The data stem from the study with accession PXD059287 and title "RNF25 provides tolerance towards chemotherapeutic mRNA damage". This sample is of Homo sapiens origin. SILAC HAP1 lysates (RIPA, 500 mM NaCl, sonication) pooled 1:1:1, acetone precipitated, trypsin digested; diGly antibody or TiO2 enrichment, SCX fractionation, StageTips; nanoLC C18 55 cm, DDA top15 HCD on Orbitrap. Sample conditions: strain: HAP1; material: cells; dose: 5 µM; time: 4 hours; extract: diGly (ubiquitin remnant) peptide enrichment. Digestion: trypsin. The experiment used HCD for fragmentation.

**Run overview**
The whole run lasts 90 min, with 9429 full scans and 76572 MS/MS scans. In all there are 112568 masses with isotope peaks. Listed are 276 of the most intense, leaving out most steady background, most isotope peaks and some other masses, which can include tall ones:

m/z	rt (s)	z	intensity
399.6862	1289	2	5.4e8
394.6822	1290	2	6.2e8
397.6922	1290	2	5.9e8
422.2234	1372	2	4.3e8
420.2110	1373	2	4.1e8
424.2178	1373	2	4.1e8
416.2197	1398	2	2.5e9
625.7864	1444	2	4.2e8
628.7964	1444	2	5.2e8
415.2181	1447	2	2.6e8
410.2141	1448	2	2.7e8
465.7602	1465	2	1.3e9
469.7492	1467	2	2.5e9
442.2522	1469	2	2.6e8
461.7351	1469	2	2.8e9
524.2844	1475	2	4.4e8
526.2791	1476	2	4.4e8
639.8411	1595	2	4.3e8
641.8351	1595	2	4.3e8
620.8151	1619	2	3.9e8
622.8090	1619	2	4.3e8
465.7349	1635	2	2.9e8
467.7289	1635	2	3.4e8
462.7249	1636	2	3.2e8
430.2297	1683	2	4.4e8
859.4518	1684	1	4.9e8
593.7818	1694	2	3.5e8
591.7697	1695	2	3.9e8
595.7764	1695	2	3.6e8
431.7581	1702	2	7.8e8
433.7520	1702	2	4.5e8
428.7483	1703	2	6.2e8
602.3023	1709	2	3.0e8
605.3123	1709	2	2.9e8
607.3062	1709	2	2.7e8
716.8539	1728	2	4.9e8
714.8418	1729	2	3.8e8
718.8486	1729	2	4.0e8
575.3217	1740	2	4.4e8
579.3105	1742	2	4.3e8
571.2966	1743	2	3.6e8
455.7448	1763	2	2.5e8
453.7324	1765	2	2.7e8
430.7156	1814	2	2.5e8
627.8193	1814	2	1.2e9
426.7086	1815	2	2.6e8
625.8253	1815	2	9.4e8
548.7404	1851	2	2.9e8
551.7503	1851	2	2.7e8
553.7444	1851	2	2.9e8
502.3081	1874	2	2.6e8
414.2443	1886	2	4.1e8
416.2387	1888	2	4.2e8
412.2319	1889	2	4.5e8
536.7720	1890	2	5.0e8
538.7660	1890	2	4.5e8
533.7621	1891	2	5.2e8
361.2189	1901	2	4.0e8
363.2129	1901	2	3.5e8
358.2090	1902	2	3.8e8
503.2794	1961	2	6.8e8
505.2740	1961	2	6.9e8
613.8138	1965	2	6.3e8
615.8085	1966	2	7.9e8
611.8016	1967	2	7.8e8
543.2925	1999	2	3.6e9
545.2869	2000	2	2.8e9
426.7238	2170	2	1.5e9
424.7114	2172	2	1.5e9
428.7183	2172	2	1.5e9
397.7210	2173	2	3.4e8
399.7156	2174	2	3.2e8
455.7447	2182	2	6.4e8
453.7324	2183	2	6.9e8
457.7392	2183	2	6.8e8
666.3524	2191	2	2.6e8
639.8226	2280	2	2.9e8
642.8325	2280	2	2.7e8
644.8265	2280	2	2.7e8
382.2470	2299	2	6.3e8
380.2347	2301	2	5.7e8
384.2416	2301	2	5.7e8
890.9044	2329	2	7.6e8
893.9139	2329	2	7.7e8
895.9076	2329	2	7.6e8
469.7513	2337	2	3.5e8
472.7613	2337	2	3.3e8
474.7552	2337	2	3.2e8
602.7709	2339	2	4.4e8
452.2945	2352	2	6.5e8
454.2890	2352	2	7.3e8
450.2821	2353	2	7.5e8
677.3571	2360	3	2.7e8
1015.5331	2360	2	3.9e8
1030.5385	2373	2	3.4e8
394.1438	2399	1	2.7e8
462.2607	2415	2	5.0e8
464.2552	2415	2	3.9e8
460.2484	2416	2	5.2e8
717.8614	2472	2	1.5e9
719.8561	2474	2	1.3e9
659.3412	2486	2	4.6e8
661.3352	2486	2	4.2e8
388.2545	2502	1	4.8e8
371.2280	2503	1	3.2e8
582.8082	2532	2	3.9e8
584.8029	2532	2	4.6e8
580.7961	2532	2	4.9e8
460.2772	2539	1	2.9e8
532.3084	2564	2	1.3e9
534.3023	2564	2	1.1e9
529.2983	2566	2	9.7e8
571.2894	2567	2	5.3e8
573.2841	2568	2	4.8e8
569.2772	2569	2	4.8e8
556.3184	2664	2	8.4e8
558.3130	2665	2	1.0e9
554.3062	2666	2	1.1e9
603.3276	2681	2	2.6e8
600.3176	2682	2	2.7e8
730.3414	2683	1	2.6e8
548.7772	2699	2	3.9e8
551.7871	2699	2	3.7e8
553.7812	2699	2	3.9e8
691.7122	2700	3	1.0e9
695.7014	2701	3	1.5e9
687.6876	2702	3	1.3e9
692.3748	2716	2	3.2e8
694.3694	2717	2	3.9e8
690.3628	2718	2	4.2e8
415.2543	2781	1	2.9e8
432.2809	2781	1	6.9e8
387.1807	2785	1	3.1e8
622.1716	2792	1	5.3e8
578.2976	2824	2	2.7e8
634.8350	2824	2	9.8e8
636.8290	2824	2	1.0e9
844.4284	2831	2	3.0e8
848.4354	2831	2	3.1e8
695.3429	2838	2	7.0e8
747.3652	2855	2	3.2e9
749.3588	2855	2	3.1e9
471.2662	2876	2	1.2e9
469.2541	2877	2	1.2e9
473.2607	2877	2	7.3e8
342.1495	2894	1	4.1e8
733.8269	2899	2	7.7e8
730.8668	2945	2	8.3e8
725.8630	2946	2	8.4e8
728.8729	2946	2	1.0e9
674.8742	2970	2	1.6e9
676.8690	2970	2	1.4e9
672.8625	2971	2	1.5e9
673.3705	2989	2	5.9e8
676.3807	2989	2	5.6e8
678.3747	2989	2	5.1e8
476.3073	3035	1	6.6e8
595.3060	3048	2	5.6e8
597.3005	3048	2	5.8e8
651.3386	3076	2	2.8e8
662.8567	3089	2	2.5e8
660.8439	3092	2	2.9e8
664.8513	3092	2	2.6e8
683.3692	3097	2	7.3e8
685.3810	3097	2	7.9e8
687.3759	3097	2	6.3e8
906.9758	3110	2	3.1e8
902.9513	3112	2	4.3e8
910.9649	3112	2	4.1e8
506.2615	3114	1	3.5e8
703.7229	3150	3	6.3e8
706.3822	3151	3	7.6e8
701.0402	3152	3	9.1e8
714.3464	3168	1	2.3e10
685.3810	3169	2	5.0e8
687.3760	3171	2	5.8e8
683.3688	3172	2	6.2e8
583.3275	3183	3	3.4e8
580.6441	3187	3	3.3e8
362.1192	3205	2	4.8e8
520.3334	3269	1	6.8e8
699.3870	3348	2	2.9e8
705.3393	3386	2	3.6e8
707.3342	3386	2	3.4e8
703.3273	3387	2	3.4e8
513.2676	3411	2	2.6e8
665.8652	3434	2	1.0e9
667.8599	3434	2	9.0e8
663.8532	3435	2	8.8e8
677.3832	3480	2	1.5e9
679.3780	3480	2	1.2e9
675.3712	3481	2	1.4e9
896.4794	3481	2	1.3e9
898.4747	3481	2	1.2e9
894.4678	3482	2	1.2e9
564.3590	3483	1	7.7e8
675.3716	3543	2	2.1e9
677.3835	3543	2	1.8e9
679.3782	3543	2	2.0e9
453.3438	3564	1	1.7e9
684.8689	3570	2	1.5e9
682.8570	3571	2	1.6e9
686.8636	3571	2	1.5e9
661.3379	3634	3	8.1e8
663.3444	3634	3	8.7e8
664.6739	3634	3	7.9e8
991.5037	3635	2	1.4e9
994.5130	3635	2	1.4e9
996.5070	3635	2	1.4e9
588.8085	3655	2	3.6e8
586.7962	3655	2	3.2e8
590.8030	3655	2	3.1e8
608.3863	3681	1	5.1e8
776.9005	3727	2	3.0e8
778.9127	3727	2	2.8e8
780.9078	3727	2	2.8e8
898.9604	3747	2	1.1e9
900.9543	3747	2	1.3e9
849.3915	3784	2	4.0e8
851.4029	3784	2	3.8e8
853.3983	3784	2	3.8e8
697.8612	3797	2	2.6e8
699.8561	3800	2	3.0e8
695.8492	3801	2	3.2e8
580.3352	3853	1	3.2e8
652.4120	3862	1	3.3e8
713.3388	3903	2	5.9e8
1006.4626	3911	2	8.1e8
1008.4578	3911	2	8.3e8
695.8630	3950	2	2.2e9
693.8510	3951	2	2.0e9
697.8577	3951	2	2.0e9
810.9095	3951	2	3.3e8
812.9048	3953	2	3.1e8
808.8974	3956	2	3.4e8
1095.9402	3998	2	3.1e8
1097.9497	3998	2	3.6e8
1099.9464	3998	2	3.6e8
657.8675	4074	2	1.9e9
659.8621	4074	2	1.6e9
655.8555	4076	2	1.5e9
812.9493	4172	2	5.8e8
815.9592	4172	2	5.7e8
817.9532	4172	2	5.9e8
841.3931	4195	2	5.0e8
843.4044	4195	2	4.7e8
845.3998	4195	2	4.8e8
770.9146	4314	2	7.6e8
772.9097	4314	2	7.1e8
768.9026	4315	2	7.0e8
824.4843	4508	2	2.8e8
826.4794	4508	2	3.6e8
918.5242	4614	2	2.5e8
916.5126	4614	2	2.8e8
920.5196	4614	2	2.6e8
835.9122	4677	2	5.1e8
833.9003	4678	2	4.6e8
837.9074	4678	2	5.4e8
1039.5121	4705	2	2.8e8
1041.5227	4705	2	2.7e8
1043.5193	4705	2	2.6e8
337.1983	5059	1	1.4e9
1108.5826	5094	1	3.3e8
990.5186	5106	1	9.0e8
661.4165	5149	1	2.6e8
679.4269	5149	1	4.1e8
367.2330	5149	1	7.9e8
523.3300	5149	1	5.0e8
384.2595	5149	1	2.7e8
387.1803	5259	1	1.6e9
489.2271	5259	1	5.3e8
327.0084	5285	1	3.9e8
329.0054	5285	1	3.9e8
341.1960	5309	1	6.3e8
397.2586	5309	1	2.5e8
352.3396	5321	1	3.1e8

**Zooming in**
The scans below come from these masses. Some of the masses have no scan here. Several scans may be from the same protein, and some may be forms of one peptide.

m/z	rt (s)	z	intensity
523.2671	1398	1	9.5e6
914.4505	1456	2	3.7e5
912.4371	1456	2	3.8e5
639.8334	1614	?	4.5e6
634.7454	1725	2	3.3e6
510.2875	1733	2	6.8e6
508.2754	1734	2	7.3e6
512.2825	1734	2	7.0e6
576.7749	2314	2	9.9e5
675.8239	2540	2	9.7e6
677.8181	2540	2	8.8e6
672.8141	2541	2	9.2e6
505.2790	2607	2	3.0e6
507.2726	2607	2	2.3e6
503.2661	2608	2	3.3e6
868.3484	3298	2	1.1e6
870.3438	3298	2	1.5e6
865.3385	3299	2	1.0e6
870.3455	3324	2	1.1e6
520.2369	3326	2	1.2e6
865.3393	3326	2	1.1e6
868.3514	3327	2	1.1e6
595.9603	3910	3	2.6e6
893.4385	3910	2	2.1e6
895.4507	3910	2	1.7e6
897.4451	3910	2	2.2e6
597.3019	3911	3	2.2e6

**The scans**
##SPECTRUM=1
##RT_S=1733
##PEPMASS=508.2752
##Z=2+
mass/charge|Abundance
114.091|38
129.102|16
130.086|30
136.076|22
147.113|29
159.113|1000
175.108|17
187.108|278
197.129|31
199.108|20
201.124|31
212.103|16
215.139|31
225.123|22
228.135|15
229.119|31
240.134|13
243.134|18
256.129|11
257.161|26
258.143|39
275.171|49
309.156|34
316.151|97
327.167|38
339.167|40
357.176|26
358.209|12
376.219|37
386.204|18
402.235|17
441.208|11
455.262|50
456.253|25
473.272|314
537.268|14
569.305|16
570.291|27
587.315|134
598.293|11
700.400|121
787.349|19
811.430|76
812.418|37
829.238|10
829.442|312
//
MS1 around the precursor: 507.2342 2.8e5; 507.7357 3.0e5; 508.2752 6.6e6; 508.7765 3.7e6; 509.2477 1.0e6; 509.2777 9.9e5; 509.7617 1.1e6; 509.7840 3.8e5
Matched peaks: 147.113 [y1+ +K], 275.171 [y2+ +Q], 376.219 [y3+ +T], 473.272 [y4+ +P], 587.315 [y5+ +N], 700.400 [y6+ +L], 829.442 [y7+ +E], 187.108 [b2+ +SV], 316.151 [b3+ +E], 129.102 [y1-H2O+], 130.086 [y1-NH3+], 257.161 [y2-H2O+], 258.143 [y2-NH3+], 358.209 [y3-H2O+], 455.262 [y4-H2O+], 228.135 [y4-H2O++], 569.305 [y5-H2O+], 570.291 [y5-NH3+], 811.430 [y7-H2O+], 812.418 [y7-NH3+], 159.113 [a2+], 199.108 [int PT], 201.124 [int VE-CO], 212.103 [int NP], 215.139 [int EL-CO], 225.123 [int EL-H2O], 229.119 [int VE], 243.134 [int EL], 309.156 [int PTQ-H2O], 327.167 [int PTQ], 339.167 [int ELN-H2O], 357.176 [int ELN], 441.208 [int NPTQ]
Top candidate: SVELNPTQK
Certainty: 99%
Lower-ranked matches: none found
From: E3 SUMO-protein ligase RanBP2 (RANBP2, P49792) (or a close relative)

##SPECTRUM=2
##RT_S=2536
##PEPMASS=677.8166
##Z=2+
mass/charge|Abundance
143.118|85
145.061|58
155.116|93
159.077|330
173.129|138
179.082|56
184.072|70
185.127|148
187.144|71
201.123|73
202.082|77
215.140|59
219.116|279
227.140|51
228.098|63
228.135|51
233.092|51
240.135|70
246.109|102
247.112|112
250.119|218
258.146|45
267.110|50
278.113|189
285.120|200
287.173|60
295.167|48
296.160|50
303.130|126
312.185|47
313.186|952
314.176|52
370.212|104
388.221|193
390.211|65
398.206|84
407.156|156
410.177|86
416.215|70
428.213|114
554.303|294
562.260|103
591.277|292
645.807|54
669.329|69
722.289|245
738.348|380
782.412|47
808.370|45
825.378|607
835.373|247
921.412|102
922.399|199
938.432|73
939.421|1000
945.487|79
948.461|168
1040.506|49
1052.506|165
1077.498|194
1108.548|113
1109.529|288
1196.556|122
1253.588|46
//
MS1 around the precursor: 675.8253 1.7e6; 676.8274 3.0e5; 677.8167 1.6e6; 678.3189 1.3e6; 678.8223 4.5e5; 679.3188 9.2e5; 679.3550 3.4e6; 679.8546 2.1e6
Matched peaks: 185.127 [y1+ +R(+10.01)], 313.186 [y2+ +Q], 428.213 [y3+ +D], 591.277 [y4+ +Y], 738.348 [y5+ +F], 825.378 [y6+ +S], 939.421 [y7+ +N], 1052.506 [y8+ +L], 1109.529 [y9+ +G], 1196.556 [y10+ +S], 1253.588 [y11+ +G], 159.077 [b2+ +TG], 246.109 [b3+ +S], 303.130 [b4+ +G], 416.215 [b5+ +L], 296.160 [y2-NH3+], 921.412 [y7-H2O+], 922.399 [y7-NH3+], 228.098 [b3-H2O+], 285.120 [b4-H2O+], 398.206 [b5-H2O+], 388.221 [a5+], 145.061 [int GS], 184.072 [int NS-H2O], 202.082 [int NS], 228.135 [int LN], 240.135 [int SGL-H2O], 258.146 [int SGL], 407.156 [int YDQ]
Top candidate: TGSGLNSFYDQR(+10.01)
Certainty: 99%
Lower-ranked matches: none found
From: E3 SUMO-protein ligase RanBP2 (RANBP2, P49792)

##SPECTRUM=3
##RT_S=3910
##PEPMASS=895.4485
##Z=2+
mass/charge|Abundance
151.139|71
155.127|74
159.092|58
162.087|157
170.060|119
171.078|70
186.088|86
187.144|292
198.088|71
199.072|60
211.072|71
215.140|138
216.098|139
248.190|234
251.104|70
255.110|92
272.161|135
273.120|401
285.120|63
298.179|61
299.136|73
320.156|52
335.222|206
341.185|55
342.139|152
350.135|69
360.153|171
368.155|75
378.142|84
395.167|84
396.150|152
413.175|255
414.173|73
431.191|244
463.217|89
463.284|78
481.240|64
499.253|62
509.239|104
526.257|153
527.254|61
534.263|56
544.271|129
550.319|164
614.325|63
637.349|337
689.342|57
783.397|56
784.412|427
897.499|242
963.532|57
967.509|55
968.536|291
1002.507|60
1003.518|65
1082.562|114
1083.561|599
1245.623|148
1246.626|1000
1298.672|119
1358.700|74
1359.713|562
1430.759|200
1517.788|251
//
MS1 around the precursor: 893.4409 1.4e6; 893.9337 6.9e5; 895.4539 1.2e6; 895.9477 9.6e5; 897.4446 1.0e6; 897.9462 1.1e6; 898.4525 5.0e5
Matched peaks: 151.139 [y1+ +K(+4.03)], 248.190 [y2+ +P], 335.222 [y3+ +S], 463.284 [y4+ +Q], 550.319 [y5+ +S], 637.349 [y6+ +S], 784.412 [y7+ +F], 897.499 [y8+ +L], 968.536 [y9+ +A], 1083.561 [y10+ +D], 1246.626 [y11+ +Y], 1359.713 [y12+ +L], 1430.759 [y13+ +A], 1517.788 [y14+ +S], 273.120 [b3+ +SGQ], 360.153 [b4+ +S], 431.191 [b5+ +A], 544.271 [b6+ +L], 255.110 [b3-H2O+], 342.139 [b4-H2O+], 413.175 [b5-H2O+], 526.257 [b6-H2O+], 527.254 [b6-NH3+], 186.088 [int GQ], 198.088 [int QS-H2O], 216.098 [int QS], 272.161 [int SAL], 350.135 [int YDA], 463.217 [int ALYD]
Top candidate: SGQSALYDALFSSQSPK(+4.03)
Certainty: 99%
Lower-ranked matches: none found
From: E3 SUMO-protein ligase RanBP2 (RANBP2, P49792) (or a close relative)

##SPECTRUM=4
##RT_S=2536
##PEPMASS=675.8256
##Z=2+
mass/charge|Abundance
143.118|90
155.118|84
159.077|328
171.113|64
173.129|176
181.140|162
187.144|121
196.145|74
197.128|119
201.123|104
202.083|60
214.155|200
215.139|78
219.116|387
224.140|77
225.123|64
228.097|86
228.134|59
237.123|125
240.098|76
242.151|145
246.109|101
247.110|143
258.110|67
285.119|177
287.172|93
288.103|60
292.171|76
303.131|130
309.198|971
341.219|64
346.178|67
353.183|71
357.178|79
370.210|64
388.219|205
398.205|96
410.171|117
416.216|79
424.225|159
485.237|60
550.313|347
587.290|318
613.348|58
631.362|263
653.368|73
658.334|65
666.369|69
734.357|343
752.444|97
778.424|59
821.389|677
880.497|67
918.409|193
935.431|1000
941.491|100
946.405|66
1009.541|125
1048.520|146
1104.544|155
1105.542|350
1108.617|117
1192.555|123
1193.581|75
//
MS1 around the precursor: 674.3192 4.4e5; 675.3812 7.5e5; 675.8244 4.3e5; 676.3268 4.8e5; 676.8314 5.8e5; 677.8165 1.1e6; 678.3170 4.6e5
Against scan 2, this peptide measures about 3.98 Da lighter. Recurring here: that scan's b2+, b3+, b4+ and b5+. Moved by the same mass: that scan's y1+ to 181.140, y2+ to 309.198, y3+ to 424.225, y4+ to 587.290, y5+ to 734.357.
Matched peaks: 181.140 [y1+ +R(+6.02)], 309.198 [y2+ +Q], 424.225 [y3+ +D], 587.290 [y4+ +Y], 734.357 [y5+ +F], 821.389 [y6+ +S], 935.431 [y7+ +N], 1048.520 [y8+ +L], 1105.542 [y9+ +G], 159.077 [b2+ +TG], 246.109 [b3+ +S], 303.131 [b4+ +G], 416.216 [b5+ +L], 292.171 [y2-NH3+], 918.409 [y7-NH3+], 228.097 [b3-H2O+], 285.119 [b4-H2O+], 398.205 [b5-H2O+], 388.219 [a5+], 143.118 [int GL-CO], 171.113 [int GL], 202.083 [int NS], 228.134 [int LN]
Top candidate: TGSGLNSFYDQR(+6.02)
Certainty: 99%
Lower-ranked matches: none found
From: E3 SUMO-protein ligase RanBP2 (RANBP2, P49792)

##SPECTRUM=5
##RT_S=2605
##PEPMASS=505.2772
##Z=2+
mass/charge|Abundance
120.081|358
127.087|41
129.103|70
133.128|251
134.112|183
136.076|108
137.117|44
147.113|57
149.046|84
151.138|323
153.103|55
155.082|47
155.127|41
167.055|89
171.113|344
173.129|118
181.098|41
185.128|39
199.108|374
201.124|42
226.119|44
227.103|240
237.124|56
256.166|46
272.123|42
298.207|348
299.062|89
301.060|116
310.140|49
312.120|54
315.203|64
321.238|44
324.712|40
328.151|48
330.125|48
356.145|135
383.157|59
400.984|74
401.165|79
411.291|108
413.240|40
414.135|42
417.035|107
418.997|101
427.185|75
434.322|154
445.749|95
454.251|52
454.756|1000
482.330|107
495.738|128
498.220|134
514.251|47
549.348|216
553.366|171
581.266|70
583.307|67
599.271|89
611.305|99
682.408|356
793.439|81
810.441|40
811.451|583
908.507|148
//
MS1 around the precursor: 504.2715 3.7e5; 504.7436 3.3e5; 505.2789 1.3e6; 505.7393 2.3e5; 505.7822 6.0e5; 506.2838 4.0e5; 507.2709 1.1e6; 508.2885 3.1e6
Matched peaks: 151.138 [y1+ +K(+4.03)], 298.207 [y2+ +F], 411.291 [y3+ +L], 482.330 [y4+ +A], 553.366 [y5+ +A], 682.408 [y6+ +E], 811.451 [y7+ +E], 908.507 [y8+ +P], 454.756 [y8++], 199.108 [b2+ +TP], 328.151 [b3+ +E], 599.271 [b6+ +EAA], 133.128 [y1-H2O+], 134.112 [y1-NH3+], 793.439 [y7-H2O+], 445.749 [y8-H2O++], 181.098 [b2-H2O+], 310.140 [b3-H2O+], 171.113 [a2+], 185.128 [int AL], 227.103 [int PE], 256.166 [int AAL], 272.123 [int EAA], 356.145 [int PEE], 401.165 [int EEAA], 427.185 [int PEEA], 498.220 [int PEEAA], 611.305 [int PEEAAL], 120.081 [imm F]
Top candidate: TPEEAALFK(+4.03)
Certainty: 99%
Lower-ranked matches: none found
From: E3 SUMO-protein ligase RanBP2 (RANBP2, P49792)

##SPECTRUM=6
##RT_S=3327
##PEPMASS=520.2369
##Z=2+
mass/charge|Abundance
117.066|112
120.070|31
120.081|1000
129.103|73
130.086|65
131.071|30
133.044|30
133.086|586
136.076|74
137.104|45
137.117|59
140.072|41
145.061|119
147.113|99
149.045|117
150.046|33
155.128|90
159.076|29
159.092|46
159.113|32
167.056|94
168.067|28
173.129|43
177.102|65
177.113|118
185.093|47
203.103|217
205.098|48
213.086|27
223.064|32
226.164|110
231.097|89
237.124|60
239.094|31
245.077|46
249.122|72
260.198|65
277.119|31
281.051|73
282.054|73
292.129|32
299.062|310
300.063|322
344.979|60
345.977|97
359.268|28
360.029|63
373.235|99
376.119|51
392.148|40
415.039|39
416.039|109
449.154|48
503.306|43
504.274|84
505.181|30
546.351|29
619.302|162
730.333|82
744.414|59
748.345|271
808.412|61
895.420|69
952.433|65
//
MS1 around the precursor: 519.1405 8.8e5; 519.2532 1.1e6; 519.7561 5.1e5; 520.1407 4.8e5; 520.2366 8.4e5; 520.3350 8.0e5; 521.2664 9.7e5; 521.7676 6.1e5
Matched peaks: 155.128 [y1+ +K(+8.01)], 226.164 [y2+ +A], 373.235 [y3+ +F], 504.274 [y4+ +M], 619.302 [y5+ +D], 748.345 [y6+ +E], 895.420 [y7+ +F], 952.433 [y8+ +G], 145.061 [b2+ +SG], 292.129 [b3+ +F], 137.117 [y1-H2O+], 730.333 [y6-H2O+], 117.066 [a2+], 376.119 [int EDM], 392.148 [int FED], 120.081 [imm F]
Top candidate: SGFEDMFAK(+8.01)
Certainty: 99%
Lower-ranked matches: none found
From: E3 SUMO-protein ligase RanBP2 (RANBP2, P49792)

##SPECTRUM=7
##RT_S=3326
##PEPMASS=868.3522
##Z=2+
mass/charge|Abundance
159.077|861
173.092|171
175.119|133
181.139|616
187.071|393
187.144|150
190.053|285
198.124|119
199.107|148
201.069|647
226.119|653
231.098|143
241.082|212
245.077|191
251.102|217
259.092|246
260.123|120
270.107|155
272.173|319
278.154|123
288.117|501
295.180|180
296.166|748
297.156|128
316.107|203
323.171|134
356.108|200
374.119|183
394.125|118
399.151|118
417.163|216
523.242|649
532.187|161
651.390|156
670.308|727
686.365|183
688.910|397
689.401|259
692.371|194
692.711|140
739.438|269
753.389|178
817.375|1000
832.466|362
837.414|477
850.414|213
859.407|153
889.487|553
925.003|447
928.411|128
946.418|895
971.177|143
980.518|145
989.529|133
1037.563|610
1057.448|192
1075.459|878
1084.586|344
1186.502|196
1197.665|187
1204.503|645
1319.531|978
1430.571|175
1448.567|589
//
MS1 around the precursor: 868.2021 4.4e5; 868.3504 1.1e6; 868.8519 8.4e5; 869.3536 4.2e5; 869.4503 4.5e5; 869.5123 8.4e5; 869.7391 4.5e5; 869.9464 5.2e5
Matched peaks: 181.139 [y1+ +R[+6.0201]], 295.180 [y2+ +N], 523.242 [y3+ +C[+125.0477]], 670.308 [y4+ +F], 817.375 [y5+ +F], 946.418 [y6+ +E], 1075.459 [y7+ +E], 1204.503 [y8+ +E], 1319.531 [y9+ +D], 1448.567 [y10+ +E], 159.077 [b2+ +TG], 288.117 [b3+ +E], 417.163 [b4+ +E], 532.187 [b5+ +D], 278.154 [y2-NH3+], 928.411 [y6-H2O+], 1057.448 [y7-H2O+], 1186.502 [y8-H2O+], 1430.571 [y10-H2O+], 270.107 [b3-H2O+], 399.151 [b4-H2O+], 260.123 [a3+], 187.071 [int GE], 231.098 [int EE-CO], 241.082 [int EE-H2O], 245.077 [int ED], 259.092 [int EE], 356.108 [int EED-H2O], 374.119 [int EED]
Top candidate: TGEEDEEEFFC[+125.0477]NR[+6.0201]
Certainty: 90%
Lower-ranked matches: none found
From: E3 SUMO-protein ligase RanBP2 (RANBP2, P49792)

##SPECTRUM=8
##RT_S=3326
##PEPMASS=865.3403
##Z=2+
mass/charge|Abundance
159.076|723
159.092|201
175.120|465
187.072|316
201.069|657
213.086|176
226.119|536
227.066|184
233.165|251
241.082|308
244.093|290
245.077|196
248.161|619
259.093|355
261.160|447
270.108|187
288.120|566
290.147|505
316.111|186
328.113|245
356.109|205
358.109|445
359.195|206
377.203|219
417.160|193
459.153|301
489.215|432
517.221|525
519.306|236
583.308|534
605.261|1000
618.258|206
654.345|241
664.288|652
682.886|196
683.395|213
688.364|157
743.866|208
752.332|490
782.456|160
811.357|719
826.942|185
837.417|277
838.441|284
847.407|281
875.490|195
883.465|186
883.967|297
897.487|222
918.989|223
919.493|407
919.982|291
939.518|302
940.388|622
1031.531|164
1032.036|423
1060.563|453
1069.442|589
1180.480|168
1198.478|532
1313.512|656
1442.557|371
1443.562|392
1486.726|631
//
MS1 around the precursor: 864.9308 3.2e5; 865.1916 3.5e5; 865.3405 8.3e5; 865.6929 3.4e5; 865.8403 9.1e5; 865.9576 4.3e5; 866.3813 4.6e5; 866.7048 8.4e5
Against scan 7, the neutral mass is about 6.02 Da lighter. Recurring here: scan 7's b2+, b3+ and b4+. Moved by the same mass: scan 7's y1+ to 175.120, y3+ to 517.221, y4+ to 664.288, y5+ to 811.357, y6+ to 940.388.
Matched peaks: 175.120 [y1+ +R], 517.221 [y3+ +C[+125.0477]N], 664.288 [y4+ +F], 811.357 [y5+ +F], 940.388 [y6+ +E], 1069.442 [y7+ +E], 1198.478 [y8+ +E], 1313.512 [y9+ +D], 1442.557 [y10+ +E], 159.076 [b2+ +TG], 288.120 [b3+ +E], 417.160 [b4+ +E], 1180.480 [y8-H2O+], 270.108 [b3-H2O+], 1443.562 [y10+ isotope]
Top candidate: TGEEDEEEFFC[+125.0477]NR
Certainty: 90%
Lower-ranked matches: none found
From: E3 SUMO-protein ligase RanBP2 (RANBP2, P49792)

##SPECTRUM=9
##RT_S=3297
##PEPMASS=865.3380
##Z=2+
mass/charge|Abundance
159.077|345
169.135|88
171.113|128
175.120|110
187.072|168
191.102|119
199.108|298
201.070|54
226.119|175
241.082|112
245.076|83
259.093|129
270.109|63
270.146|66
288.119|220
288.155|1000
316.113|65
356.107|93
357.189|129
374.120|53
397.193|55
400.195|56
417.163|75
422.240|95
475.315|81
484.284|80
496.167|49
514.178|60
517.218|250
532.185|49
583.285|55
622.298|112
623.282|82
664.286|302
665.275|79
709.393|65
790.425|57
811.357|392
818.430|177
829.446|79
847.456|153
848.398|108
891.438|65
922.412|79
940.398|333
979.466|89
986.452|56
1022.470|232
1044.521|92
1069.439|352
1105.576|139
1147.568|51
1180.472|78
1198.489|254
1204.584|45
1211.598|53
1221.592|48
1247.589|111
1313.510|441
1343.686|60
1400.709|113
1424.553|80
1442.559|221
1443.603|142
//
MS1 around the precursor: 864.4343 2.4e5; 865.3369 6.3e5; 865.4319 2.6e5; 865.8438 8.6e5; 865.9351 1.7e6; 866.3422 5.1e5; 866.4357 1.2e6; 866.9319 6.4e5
The same precursor as scan 8 and at about the same time. Shared peaks include scan 8's y3+, y4+, y5+, y6+, y7+, y8+, y9+ and y10+.
Matched peaks: 175.120 [y1+ +R], 517.218 [y3+ +C[+125.0477]N], 664.286 [y4+ +F], 811.357 [y5+ +F], 940.398 [y6+ +E], 1069.439 [y7+ +E], 1198.489 [y8+ +E], 1313.510 [y9+ +D], 1442.559 [y10+ +E], 159.077 [b2+ +TG], 288.119 [b3+ +E], 417.163 [b4+ +E], 532.185 [b5+ +D], 1180.472 [y8-H2O+], 1424.553 [y10-H2O+], 270.109 [b3-H2O+], 514.178 [b5-H2O+], 316.113 [int GEE], 356.107 [int EED-H2O], 374.120 [int EED]
Top candidate: TGEEDEEEFFC[+125.0477]NR
Certainty: 90%
Lower-ranked matches: none found
From: E3 SUMO-protein ligase RanBP2 (RANBP2, P49792)

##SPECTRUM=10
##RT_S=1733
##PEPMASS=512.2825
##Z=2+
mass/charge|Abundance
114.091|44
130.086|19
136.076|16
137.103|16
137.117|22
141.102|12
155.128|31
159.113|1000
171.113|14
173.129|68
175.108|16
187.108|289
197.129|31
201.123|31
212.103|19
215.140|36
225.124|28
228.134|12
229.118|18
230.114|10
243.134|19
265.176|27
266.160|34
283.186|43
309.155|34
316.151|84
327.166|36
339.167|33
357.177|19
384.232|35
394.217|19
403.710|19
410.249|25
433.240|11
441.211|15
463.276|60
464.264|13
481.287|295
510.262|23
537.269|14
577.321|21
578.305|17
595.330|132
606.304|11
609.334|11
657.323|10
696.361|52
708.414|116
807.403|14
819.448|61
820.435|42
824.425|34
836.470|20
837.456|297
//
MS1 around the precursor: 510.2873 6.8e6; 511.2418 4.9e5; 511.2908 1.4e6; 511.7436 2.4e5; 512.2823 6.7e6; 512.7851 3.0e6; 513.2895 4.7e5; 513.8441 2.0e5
Against scan 1, this peptide measures about 8.01 Da heavier. The peaks in common include that scan's b2+ and b3+. Moved by the same mass: scan 1's y1+ to 155.128, y2+ to 283.186, y3+ to 384.232, y4+ to 481.287, y5+ to 595.330.
Matched peaks: 155.128 [y1+ +K(+8.01)], 283.186 [y2+ +Q], 384.232 [y3+ +T], 481.287 [y4+ +P], 595.330 [y5+ +N], 708.414 [y6+ +L], 837.456 [y7+ +E], 187.108 [b2+ +SV], 316.151 [b3+ +E], 137.117 [y1-H2O+], 265.176 [y2-H2O+], 266.160 [y2-NH3+], 463.276 [y4-H2O+], 464.264 [y4-NH3+], 577.321 [y5-H2O+], 578.305 [y5-NH3+], 819.448 [y7-H2O+], 820.435 [y7-NH3+], 159.113 [a2+], 201.123 [int VE-CO], 212.103 [int NP], 215.140 [int EL-CO], 225.124 [int EL-H2O], 228.134 [int LN], 229.118 [int VE], 230.114 [int TQ], 243.134 [int EL], 309.155 [int PTQ-H2O], 327.166 [int PTQ], 339.167 [int ELN-H2O], 357.177 [int ELN], 441.211 [int NPTQ]
Top candidate: SVELNPTQK(+8.01)
Certainty: 99%
Lower-ranked matches: none found
From: E3 SUMO-protein ligase RanBP2 (RANBP2, P49792) (or a close relative)

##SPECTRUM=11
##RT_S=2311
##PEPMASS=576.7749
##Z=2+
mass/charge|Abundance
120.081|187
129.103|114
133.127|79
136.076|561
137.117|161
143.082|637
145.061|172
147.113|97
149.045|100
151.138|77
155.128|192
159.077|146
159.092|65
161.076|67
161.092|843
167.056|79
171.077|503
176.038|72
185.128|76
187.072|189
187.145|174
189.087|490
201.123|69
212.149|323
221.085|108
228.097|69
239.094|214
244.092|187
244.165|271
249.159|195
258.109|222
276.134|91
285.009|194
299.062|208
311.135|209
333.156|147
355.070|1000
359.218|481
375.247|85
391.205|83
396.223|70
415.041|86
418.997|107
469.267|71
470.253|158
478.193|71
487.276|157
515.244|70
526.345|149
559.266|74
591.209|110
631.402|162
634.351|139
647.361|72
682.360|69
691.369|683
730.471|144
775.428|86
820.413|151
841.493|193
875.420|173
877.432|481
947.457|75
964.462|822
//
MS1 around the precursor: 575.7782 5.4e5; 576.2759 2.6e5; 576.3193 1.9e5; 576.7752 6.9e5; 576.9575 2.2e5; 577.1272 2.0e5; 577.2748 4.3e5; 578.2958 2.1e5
Matched peaks: 155.128 [y1+ +K(+8.01)], 212.149 [y2+ +G], 359.218 [y3+ +F], 487.276 [y4+ +Q], 634.351 [y5+ +F], 691.369 [y6+ +G], 820.413 [y7+ +E], 877.432 [y8+ +G], 964.462 [y9+ +S], 189.087 [b2+ +ST], 137.117 [y1-H2O+], 469.267 [y4-H2O+], 470.253 [y4-NH3+], 171.077 [b2-H2O+], 258.109 [b3-H2O+], 161.092 [a2+], 145.061 [int SG], 159.077 [int GE-CO], 187.072 [int GE], 244.092 [int GEG], 276.134 [int FQ], 333.156 [int GFQ], 120.081 [imm F]
Top candidate: STSGEGFQFGK(+8.01)
Certainty: 99%
Lower-ranked matches: none found
From: E3 SUMO-protein ligase RanBP2 (RANBP2, P49792) (or a close relative)

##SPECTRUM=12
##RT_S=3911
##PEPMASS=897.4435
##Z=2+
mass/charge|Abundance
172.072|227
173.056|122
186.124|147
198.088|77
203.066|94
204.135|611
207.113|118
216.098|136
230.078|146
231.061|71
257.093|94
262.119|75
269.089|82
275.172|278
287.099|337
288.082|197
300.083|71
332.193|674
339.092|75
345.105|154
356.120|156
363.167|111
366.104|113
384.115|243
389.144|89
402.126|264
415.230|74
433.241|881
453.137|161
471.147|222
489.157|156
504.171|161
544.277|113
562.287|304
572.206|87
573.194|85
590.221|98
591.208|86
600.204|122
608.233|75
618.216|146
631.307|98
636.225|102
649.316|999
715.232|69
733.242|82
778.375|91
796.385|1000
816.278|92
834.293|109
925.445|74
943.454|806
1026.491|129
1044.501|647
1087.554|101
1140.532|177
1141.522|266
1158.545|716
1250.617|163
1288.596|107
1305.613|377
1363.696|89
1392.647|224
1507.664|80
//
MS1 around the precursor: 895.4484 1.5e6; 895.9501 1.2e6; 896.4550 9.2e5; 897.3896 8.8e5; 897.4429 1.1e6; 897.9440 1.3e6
Matched peaks: 1087.554 [y10+], 1250.617 [y11+ +Y], 1363.696 [y12+ +L], 544.277 [b6+]
Top candidate: SGQSALYDALFSSQSPK(+8.01)
Certainty: 30%
Lower-ranked matches: anything else - 70%
From: E3 SUMO-protein ligase RanBP2 (RANBP2, P49792) (or a close relative), if the peptide is right

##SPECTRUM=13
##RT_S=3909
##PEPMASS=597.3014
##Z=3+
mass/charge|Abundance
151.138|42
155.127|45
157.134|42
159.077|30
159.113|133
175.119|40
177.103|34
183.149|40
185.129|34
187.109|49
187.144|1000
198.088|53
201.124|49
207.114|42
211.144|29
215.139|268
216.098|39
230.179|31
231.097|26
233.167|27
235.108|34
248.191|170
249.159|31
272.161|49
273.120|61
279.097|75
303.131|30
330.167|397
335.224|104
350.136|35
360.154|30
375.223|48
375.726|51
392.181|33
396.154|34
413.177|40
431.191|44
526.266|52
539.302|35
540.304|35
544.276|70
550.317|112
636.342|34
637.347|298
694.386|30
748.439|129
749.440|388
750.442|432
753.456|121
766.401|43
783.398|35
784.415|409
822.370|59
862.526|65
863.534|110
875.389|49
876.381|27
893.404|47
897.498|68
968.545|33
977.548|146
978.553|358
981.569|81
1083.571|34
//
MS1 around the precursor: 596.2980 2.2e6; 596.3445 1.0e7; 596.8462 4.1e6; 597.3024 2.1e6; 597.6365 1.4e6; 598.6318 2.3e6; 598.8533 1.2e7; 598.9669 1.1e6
The same neutral mass as scan 3, at another charge and at about the same time. Shared peaks include that scan's y2+, y3+, y5+, y6+, y7+, y8+, y9+ and y10+.
Matched peaks: 151.138 [y1+ +K(+4.03)], 248.191 [y2+ +P], 335.224 [y3+ +S], 550.317 [y5+ +SQ], 637.347 [y6+ +S], 784.415 [y7+ +F], 897.498 [y8+ +L], 968.545 [y9+ +A], 1083.571 [y10+ +D], 273.120 [b3+ +SGQ], 360.154 [b4+ +S], 431.191 [b5+ +A], 544.276 [b6+ +L], 822.370 [b8+ +YD], 893.404 [b9+ +A], 159.113 [y3-H2O++], 766.401 [y7-H2O+], 413.177 [b5-H2O+], 526.266 [b6-H2O+], 875.389 [b9-H2O+], 876.381 [b9-NH3+], 272.161 [int SAL], 303.131 [int SSQ], 350.136 [int YDA], 392.181 [int LYD]
Top candidate: SGQSALYDALFSSQSPK(+4.03)
Certainty: 99%
Lower-ranked matches: none found
From: E3 SUMO-protein ligase RanBP2 (RANBP2, P49792) (or a close relative)

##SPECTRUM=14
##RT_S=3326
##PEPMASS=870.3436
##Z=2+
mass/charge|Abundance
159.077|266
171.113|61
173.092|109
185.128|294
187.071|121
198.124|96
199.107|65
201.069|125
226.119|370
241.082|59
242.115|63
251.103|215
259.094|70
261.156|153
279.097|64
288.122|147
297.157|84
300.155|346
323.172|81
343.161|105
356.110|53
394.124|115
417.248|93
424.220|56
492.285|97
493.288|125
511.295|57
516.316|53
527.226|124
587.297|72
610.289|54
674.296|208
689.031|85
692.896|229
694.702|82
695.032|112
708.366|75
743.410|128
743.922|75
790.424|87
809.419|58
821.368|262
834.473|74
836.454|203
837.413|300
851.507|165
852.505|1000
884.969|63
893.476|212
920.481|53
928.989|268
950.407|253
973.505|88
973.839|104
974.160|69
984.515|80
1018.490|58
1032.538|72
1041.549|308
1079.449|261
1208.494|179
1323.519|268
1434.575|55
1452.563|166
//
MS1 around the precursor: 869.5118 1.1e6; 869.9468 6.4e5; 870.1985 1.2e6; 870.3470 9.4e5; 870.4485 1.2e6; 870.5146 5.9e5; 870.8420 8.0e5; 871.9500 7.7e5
Against scan 8, this peptide measures about 10.01 Da heavier. Recurring here: scan 8's b2+ and b3+. Moved by the same mass: scan 8's y1+ to 185.128, y3+ to 527.226, y4+ to 674.296, y5+ to 821.368, y6+ to 950.407.
Matched peaks: 185.128 [y1+ +R[+10.0083]], 527.226 [y3+ +C[+125.0477]N], 674.296 [y4+ +F], 821.368 [y5+ +F], 950.407 [y6+ +E], 1079.449 [y7+ +E], 1208.494 [y8+ +E], 1323.519 [y9+ +D], 1452.563 [y10+ +E], 159.077 [b2+ +TG], 288.122 [b3+ +E]
Top candidate: TGEEDEEEFFC[+125.0477]NR[+10.0083]
Certainty: 90%
Lower-ranked matches: none found
From: E3 SUMO-protein ligase RanBP2 (RANBP2, P49792)

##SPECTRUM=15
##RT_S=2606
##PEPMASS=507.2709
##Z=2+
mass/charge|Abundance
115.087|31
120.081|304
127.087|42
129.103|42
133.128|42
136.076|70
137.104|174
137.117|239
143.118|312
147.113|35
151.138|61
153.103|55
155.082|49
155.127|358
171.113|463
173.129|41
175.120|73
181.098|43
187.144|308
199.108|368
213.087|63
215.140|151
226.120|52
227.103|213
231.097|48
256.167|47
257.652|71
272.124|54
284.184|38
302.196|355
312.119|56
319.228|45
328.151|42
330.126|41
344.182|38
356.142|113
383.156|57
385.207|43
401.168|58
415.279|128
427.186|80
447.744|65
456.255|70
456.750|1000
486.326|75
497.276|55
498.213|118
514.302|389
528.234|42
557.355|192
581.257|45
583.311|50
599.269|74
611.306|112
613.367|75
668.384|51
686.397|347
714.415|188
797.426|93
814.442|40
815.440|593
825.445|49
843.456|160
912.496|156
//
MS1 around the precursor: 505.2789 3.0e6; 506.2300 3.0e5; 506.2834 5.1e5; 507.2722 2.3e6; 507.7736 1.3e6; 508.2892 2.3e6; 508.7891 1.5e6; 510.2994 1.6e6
Compared with scan 5, the neutral mass is about 3.99 Da heavier. The peaks in common include that scan's b2+, b3+ and b6+. Moved by the same mass: scan 5's y1+ to 155.127, y2+ to 302.196, y3+ to 415.279, y5+ to 557.355, y6+ to 686.397.
Matched peaks: 155.127 [y1+ +K(+8.01)], 302.196 [y2+ +F], 415.279 [y3+ +L], 557.355 [y5+ +AA], 686.397 [y6+ +E], 815.440 [y7+ +E], 912.496 [y8+ +P], 456.750 [y8++], 199.108 [b2+ +TP], 328.151 [b3+ +E], 528.234 [b5+ +EA], 599.269 [b6+ +A], 137.117 [y1-H2O+], 284.184 [y2-H2O+], 668.384 [y6-H2O+], 797.426 [y7-H2O+], 447.744 [y8-H2O++], 181.098 [b2-H2O+], 581.257 [b6-H2O+], 171.113 [a2+], 227.103 [int PE], 256.167 [int AAL], 272.124 [int EAA], 385.207 [int EAAL], 401.168 [int EEAA], 427.186 [int PEEA], 611.306 [int PEEAAL], 120.081 [imm F]
Top candidate: TPEEAALFK(+8.01)
Certainty: 99%
Lower-ranked matches: none found
From: E3 SUMO-protein ligase RanBP2 (RANBP2, P49792)

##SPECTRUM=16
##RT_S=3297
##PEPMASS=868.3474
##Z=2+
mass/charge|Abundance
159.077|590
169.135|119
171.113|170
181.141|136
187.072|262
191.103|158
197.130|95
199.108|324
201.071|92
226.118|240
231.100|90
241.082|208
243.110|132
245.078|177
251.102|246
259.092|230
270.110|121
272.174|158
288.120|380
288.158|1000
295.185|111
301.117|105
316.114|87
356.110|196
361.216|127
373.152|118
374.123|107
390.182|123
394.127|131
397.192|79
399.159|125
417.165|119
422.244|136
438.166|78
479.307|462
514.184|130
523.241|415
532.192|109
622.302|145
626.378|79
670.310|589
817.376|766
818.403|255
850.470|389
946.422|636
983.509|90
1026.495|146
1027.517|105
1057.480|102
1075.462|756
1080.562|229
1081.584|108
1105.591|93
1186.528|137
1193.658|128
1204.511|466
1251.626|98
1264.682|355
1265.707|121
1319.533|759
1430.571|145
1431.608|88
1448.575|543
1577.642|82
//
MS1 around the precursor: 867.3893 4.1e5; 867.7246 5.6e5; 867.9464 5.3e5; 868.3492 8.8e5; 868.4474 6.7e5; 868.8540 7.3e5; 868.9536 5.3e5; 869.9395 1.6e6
The same precursor as scan 7 and at about the same time. Shared peaks include that scan's y3+, y4+, y5+, y6+, y7+, y8+, y9+ and y10+.
Matched peaks: 181.141 [y1+ +R[+6.0201]], 295.185 [y2+ +N], 523.241 [y3+ +C[+125.0477]], 670.310 [y4+ +F], 817.376 [y5+ +F], 946.422 [y6+ +E], 1075.462 [y7+ +E], 1204.511 [y8+ +E], 1319.533 [y9+ +D], 1448.575 [y10+ +E], 1577.642 [y11+ +E], 159.077 [b2+ +TG], 288.120 [b3+ +E], 417.165 [b4+ +E], 532.192 [b5+ +D], 1430.571 [y10-H2O+], 270.110 [b3-H2O+], 399.159 [b4-H2O+], 514.184 [b5-H2O+], 187.072 [int GE], 231.100 [int EE-CO], 241.082 [int EE-H2O], 245.078 [int ED], 259.092 [int EE], 316.114 [int GEE], 356.110 [int EED-H2O], 374.123 [int EED]
Top candidate: TGEEDEEEFFC[+125.0477]NR[+6.0201]
Certainty: 90%
Lower-ranked matches: none found
From: E3 SUMO-protein ligase RanBP2 (RANBP2, P49792)

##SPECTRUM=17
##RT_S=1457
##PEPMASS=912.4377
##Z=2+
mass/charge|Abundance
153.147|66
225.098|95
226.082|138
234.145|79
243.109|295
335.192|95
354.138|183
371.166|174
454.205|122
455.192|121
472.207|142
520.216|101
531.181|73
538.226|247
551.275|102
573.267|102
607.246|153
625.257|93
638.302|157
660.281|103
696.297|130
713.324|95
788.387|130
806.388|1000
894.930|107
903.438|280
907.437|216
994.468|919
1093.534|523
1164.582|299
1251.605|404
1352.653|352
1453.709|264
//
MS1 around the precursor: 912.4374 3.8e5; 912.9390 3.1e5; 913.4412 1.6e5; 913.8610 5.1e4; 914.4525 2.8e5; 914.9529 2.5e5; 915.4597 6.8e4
Matched peaks: 234.145 [y2+ +SK], 335.192 [y3+ +T], 551.275 [y5+ +SE], 638.302 [y6+ +S], 806.388 [y8+ +PA], 907.437 [y9+ +T], 994.468 [y10+ +S], 1093.534 [y11+ +V], 1164.582 [y12+ +A], 1251.605 [y13+ +S], 1352.653 [y14+ +T], 1453.709 [y15+ +T], 243.109 [b2+ +QN], 371.166 [b3+ +Q], 472.207 [b4+ +T], 573.267 [b5+ +T], 788.387 [y8-H2O+], 225.098 [b2-H2O+], 226.082 [b2-NH3+], 354.138 [b3-NH3+], 454.205 [b4-H2O+], 455.192 [b4-NH3+], 713.324 [b7-H2O+], 903.438 [p-H2O++]
Top candidate: QNQTTSAVSTPASSETSK
Certainty: 99%
Lower-ranked matches: none found
From: E3 SUMO-protein ligase RanBP2 (RANBP2, P49792)

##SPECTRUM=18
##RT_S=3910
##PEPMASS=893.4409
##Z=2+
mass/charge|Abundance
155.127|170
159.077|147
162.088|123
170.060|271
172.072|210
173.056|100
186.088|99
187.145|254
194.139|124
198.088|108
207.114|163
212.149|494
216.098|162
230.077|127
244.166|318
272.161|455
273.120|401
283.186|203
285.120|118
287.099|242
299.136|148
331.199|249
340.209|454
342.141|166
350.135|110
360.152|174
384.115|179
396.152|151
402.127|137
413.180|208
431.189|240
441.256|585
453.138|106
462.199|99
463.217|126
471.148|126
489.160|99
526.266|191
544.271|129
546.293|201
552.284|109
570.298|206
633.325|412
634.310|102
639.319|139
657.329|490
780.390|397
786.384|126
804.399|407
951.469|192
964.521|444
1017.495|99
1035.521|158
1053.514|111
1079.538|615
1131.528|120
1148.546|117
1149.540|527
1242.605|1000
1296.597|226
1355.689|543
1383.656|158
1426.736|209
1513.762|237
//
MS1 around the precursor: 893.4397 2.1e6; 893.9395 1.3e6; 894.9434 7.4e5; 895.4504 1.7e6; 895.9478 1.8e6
Against scan 13, the neutral mass is about 4.02 Da lighter. Recurring here: that scan's b3+, b4+, b5+ and b6+. Moved by the same mass: scan 13's y5+ to 546.293, y6+ to 633.325, y7+ to 780.390, y9+ to 964.521, y10+ to 1079.538.
Matched peaks: 244.166 [y2+ +PK], 331.199 [y3+ +S], 546.293 [y5+ +SQ], 633.325 [y6+ +S], 780.390 [y7+ +F], 964.521 [y9+ +AL], 1079.538 [y10+ +D], 1242.605 [y11+ +Y], 1355.689 [y12+ +L], 1426.736 [y13+ +A], 1513.762 [y14+ +S], 273.120 [b3+ +SGQ], 360.152 [b4+ +S], 431.189 [b5+ +A], 544.271 [b6+ +L], 342.141 [b4-H2O+], 413.180 [b5-H2O+], 526.266 [b6-H2O+], 159.077 [int SA], 186.088 [int GQ], 198.088 [int QS-H2O], 216.098 [int QS], 272.161 [int SAL], 350.135 [int YDA], 463.217 [int ALYD]
Top candidate: SGQSALYDALFSSQSPK
Certainty: 99%
Lower-ranked matches: none found
From: E3 SUMO-protein ligase RanBP2 (RANBP2, P49792) (or a close relative)

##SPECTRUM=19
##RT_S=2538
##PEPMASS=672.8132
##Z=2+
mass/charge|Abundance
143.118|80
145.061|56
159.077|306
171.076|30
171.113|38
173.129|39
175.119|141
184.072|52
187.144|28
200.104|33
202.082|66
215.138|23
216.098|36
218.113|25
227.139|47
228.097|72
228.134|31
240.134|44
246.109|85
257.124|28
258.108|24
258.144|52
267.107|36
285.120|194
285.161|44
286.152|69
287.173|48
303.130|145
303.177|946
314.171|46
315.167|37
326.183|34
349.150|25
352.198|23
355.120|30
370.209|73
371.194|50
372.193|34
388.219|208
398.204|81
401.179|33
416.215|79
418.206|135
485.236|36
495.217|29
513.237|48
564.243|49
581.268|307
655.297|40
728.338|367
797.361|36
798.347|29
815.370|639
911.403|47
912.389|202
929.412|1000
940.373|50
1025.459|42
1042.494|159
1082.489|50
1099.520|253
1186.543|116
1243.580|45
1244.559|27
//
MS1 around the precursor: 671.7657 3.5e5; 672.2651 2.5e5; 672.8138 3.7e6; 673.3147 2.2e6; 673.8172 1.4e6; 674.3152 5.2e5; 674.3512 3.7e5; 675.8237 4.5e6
Relative to scan 4, the neutral mass is about 6.02 Da lighter. The peaks in common include that scan's b2+, b3+, b4+ and b5+. Shifted by that mass: scan 4's y1+ to 175.119, y2+ to 303.177, y3+ to 418.206, y4+ to 581.268, y5+ to 728.338.
Matched peaks: 175.119 [y1+ +R], 303.177 [y2+ +Q], 418.206 [y3+ +D], 581.268 [y4+ +Y], 728.338 [y5+ +F], 815.370 [y6+ +S], 929.412 [y7+ +N], 1042.494 [y8+ +L], 1099.520 [y9+ +G], 1186.543 [y10+ +S], 1243.580 [y11+ +G], 159.077 [b2+ +TG], 246.109 [b3+ +S], 303.130 [b4+ +G], 416.215 [b5+ +L], 286.152 [y2-NH3+], 401.179 [y3-NH3+], 564.243 [y4-NH3+], 797.361 [y6-H2O+], 798.347 [y6-NH3+], 911.403 [y7-H2O+], 912.389 [y7-NH3+], 1082.489 [y9-NH3+], 228.097 [b3-H2O+], 285.120 [b4-H2O+], 398.204 [b5-H2O+], 513.237 [b6-NH3+], 218.113 [a3+], 388.219 [a5+], 143.118 [int GL-CO], 145.061 [int GS], 171.113 [int GL], 184.072 [int NS-H2O], 202.082 [int NS], 228.134 [int LN], 240.134 [int SGL-H2O], 258.144 [int SGL], 315.167 [int LNS], 349.150 [int NSF]
Top candidate: TGSGLNSFYDQR
Certainty: 99%
Lower-ranked matches: none found
From: E3 SUMO-protein ligase RanBP2 (RANBP2, P49792)

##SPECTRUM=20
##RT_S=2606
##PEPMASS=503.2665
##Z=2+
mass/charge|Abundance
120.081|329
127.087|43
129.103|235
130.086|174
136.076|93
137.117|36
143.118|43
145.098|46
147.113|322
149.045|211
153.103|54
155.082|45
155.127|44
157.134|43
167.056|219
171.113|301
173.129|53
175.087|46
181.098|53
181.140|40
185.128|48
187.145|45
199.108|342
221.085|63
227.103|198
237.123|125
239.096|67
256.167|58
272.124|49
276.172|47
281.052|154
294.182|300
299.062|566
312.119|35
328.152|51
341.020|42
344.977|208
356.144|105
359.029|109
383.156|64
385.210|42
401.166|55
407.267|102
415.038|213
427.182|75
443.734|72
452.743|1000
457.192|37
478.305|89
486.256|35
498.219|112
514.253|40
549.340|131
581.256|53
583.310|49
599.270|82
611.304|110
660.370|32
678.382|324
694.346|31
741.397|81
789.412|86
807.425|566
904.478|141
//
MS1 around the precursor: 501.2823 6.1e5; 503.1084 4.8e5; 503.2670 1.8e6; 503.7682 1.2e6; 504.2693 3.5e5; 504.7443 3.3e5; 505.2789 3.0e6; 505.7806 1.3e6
Relative to scan 5, this peptide measures about 4.02 Da lighter. Shared peaks include scan 5's b2+, b3+ and b6+. Moved by the same mass: scan 5's y1+ to 147.113, y2+ to 294.182, y3+ to 407.267, y4+ to 478.305, y5+ to 549.340.
Matched peaks: 147.113 [y1+ +K], 294.182 [y2+ +F], 407.267 [y3+ +L], 478.305 [y4+ +A], 549.340 [y5+ +A], 678.382 [y6+ +E], 807.425 [y7+ +E], 904.478 [y8+ +P], 452.743 [y8++], 199.108 [b2+ +TP], 328.152 [b3+ +E], 457.192 [b4+ +E], 599.270 [b6+ +AA], 129.103 [y1-H2O+], 130.086 [y1-NH3+], 276.172 [y2-H2O+], 660.370 [y6-H2O+], 789.412 [y7-H2O+], 443.734 [y8-H2O++], 181.098 [b2-H2O+], 581.256 [b6-H2O+], 694.346 [b7-H2O+], 171.113 [a2+], 157.134 [int AL-CO], 185.128 [int AL], 227.103 [int PE], 256.167 [int AAL], 272.124 [int EAA], 356.144 [int PEE], 385.210 [int EAAL], 401.166 [int EEAA], 427.182 [int PEEA], 498.219 [int PEEAA], 611.304 [int PEEAAL], 120.081 [imm F]
Top candidate: TPEEAALFK
Certainty: 99%
Lower-ranked matches: none found
From: E3 SUMO-protein ligase RanBP2 (RANBP2, P49792)

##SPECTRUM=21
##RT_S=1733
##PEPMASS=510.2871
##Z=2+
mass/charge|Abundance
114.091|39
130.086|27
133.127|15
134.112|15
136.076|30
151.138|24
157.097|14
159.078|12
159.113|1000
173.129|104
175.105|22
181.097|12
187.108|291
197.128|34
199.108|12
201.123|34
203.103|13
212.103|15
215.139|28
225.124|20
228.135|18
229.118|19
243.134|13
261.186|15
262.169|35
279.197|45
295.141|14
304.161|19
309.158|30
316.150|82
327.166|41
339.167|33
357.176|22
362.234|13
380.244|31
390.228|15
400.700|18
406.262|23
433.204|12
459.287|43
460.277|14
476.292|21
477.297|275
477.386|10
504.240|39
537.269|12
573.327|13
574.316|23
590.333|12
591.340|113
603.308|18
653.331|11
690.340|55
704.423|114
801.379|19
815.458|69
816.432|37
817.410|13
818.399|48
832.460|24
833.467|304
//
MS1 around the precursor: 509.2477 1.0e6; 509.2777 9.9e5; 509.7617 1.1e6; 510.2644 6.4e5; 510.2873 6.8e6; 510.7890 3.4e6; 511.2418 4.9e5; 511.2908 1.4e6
Relative to scan 1, this peptide measures about 4.02 Da heavier. Recurring here: that scan's b2+ and b3+. Shifted by that mass: scan 1's y1+ to 151.138, y2+ to 279.197, y3+ to 380.244, y4+ to 477.297, y5+ to 591.340.
Matched peaks: 151.138 [y1+ +K(+4.03)], 279.197 [y2+ +Q], 380.244 [y3+ +T], 477.297 [y4+ +P], 591.340 [y5+ +N], 704.423 [y6+ +L], 833.467 [y7+ +E], 187.108 [b2+ +SV], 316.150 [b3+ +E], 133.127 [y1-H2O+], 134.112 [y1-NH3+], 261.186 [y2-H2O+], 262.169 [y2-NH3+], 362.234 [y3-H2O+], 459.287 [y4-H2O+], 573.327 [y5-H2O+], 574.316 [y5-NH3+], 815.458 [y7-H2O+], 159.113 [a2+], 181.097 [int PT-H2O], 199.108 [int PT], 201.123 [int VE-CO], 212.103 [int NP], 215.139 [int EL-CO], 225.124 [int EL-H2O], 228.135 [int LN], 229.118 [int VE], 243.134 [int EL], 309.158 [int PTQ-H2O], 327.166 [int PTQ], 339.167 [int ELN-H2O], 357.176 [int ELN]
Top candidate: SVELNPTQK(+4.03)
Certainty: 99%
Lower-ranked matches: none found
From: E3 SUMO-protein ligase RanBP2 (RANBP2, P49792) (or a close relative)

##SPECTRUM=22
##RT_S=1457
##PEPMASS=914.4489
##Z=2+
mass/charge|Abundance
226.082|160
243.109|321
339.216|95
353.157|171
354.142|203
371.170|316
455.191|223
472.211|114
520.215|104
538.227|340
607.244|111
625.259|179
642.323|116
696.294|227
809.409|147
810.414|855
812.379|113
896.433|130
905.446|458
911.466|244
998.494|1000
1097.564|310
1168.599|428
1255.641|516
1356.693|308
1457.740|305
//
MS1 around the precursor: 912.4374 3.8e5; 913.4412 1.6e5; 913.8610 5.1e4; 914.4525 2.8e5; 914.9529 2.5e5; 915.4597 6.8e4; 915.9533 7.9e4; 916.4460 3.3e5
Relative to scan 17, the neutral mass is about 4.02 Da heavier. Shared peaks include that scan's b2+, b3+ and b4+. Shifted by that mass: that scan's y3+ to 339.216, y6+ to 642.323, y8+ to 810.414, y9+ to 911.466, y10+ to 998.494.
Matched peaks: 339.216 [y3+ +TSK(+4.03)], 642.323 [y6+ +SSE], 810.414 [y8+ +PA], 911.466 [y9+ +T], 998.494 [y10+ +S], 1097.564 [y11+ +V], 1168.599 [y12+ +A], 1255.641 [y13+ +S], 1356.693 [y14+ +T], 1457.740 [y15+ +T], 243.109 [b2+ +QN], 371.170 [b3+ +Q], 472.211 [b4+ +T], 226.082 [b2-NH3+], 353.157 [b3-H2O+], 354.142 [b3-NH3+], 455.191 [b4-NH3+], 812.379 [b8-H2O+], 905.446 [p-H2O++]
Top candidate: QNQTTSAVSTPASSETSK(+4.03)
Certainty: 99%
Lower-ranked matches: none found
From: E3 SUMO-protein ligase RanBP2 (RANBP2, P49792)

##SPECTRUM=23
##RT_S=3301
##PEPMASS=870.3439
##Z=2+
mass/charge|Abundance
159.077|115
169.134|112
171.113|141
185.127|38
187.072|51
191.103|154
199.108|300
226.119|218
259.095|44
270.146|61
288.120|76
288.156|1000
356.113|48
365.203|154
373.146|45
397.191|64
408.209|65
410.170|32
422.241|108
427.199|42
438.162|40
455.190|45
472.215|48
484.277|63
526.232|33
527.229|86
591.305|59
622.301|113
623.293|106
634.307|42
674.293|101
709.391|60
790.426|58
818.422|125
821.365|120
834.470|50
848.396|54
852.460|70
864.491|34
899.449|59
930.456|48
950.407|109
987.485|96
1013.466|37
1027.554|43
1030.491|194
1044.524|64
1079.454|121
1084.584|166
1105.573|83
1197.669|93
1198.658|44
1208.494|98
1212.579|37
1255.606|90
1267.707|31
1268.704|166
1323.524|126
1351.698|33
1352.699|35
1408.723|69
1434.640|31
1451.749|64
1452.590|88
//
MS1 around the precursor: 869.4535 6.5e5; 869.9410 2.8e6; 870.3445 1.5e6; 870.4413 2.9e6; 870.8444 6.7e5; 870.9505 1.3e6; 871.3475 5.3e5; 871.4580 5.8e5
Same precursor as scan 14 and at about the same time. Recurring here: that scan's y1+, y3+, y4+, y5+, y6+, y7+, y8+ and y9+.
Matched peaks: 185.127 [y1+ +R[+10.0083]], 527.229 [y3+ +C[+125.0477]N], 674.293 [y4+ +F], 821.365 [y5+ +F], 950.407 [y6+ +E], 1079.454 [y7+ +E], 1208.494 [y8+ +E], 1323.524 [y9+ +D], 159.077 [b2+ +TG], 288.120 [b3+ +E]
Top candidate: TGEEDEEEFFC[+125.0477]NR[+10.0083]
Certainty: 90%
Lower-ranked matches: none found
From: E3 SUMO-protein ligase RanBP2 (RANBP2, P49792)

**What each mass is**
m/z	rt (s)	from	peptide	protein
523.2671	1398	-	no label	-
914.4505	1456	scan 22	QNQTTSAVSTPASSETSK(+4.03)	RANBP2
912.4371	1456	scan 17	QNQTTSAVSTPASSETSK	RANBP2
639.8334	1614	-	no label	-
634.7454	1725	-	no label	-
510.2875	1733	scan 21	SVELNPTQK(+4.03)	RANBP2 (or a close relative)
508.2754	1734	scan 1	SVELNPTQK	RANBP2 (or a close relative)
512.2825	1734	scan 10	SVELNPTQK(+8.01)	RANBP2 (or a close relative)
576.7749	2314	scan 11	STSGEGFQFGK(+8.01)	RANBP2 (or a close relative)
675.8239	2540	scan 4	TGSGLNSFYDQR(+6.02)	RANBP2
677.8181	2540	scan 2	TGSGLNSFYDQR(+10.01)	RANBP2
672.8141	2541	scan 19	TGSGLNSFYDQR	RANBP2
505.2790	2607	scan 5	TPEEAALFK(+4.03)	RANBP2
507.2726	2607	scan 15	TPEEAALFK(+8.01)	RANBP2
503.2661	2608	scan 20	TPEEAALFK	RANBP2
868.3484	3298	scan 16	TGEEDEEEFFC[+125.0477]NR[+6.0201]	RANBP2
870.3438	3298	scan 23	TGEEDEEEFFC[+125.0477]NR[+10.0083]	RANBP2
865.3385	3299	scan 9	TGEEDEEEFFC[+125.0477]NR	RANBP2
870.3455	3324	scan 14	TGEEDEEEFFC[+125.0477]NR[+10.0083]	RANBP2
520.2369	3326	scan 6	SGFEDMFAK(+8.01)	RANBP2
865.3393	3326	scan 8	TGEEDEEEFFC[+125.0477]NR	RANBP2
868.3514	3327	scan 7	TGEEDEEEFFC[+125.0477]NR[+6.0201]	RANBP2
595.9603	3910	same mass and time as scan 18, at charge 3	SGQSALYDALFSSQSPK	RANBP2 (or a close relative)
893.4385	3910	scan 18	SGQSALYDALFSSQSPK	RANBP2 (or a close relative)
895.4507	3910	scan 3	SGQSALYDALFSSQSPK(+4.03)	RANBP2 (or a close relative)
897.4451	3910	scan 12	SGQSALYDALFSSQSPK(+8.01) (only a guess)	RANBP2 (or a close relative), if the peptide is right
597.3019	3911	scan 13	SGQSALYDALFSSQSPK(+4.03)	RANBP2 (or a close relative)

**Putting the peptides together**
- Scans 1, 2, 3, 4, 5, 6, 7, 8, 9, 10, 11, 13, 14, 15, 16, 17, 18, 19, 20, 21, 22 and 23: 8 peptides of E3 SUMO-protein ligase RanBP2 (RANBP2, P49792). These scans cover residues 86-94, 380-396, 585-596, 1186-1198, 1287-1295, 1534-1542, 1635-1652 and 1953-1963 of its 3224 residues. 3 of the peptides could also come from a close relative. Scan 12 may belong here too.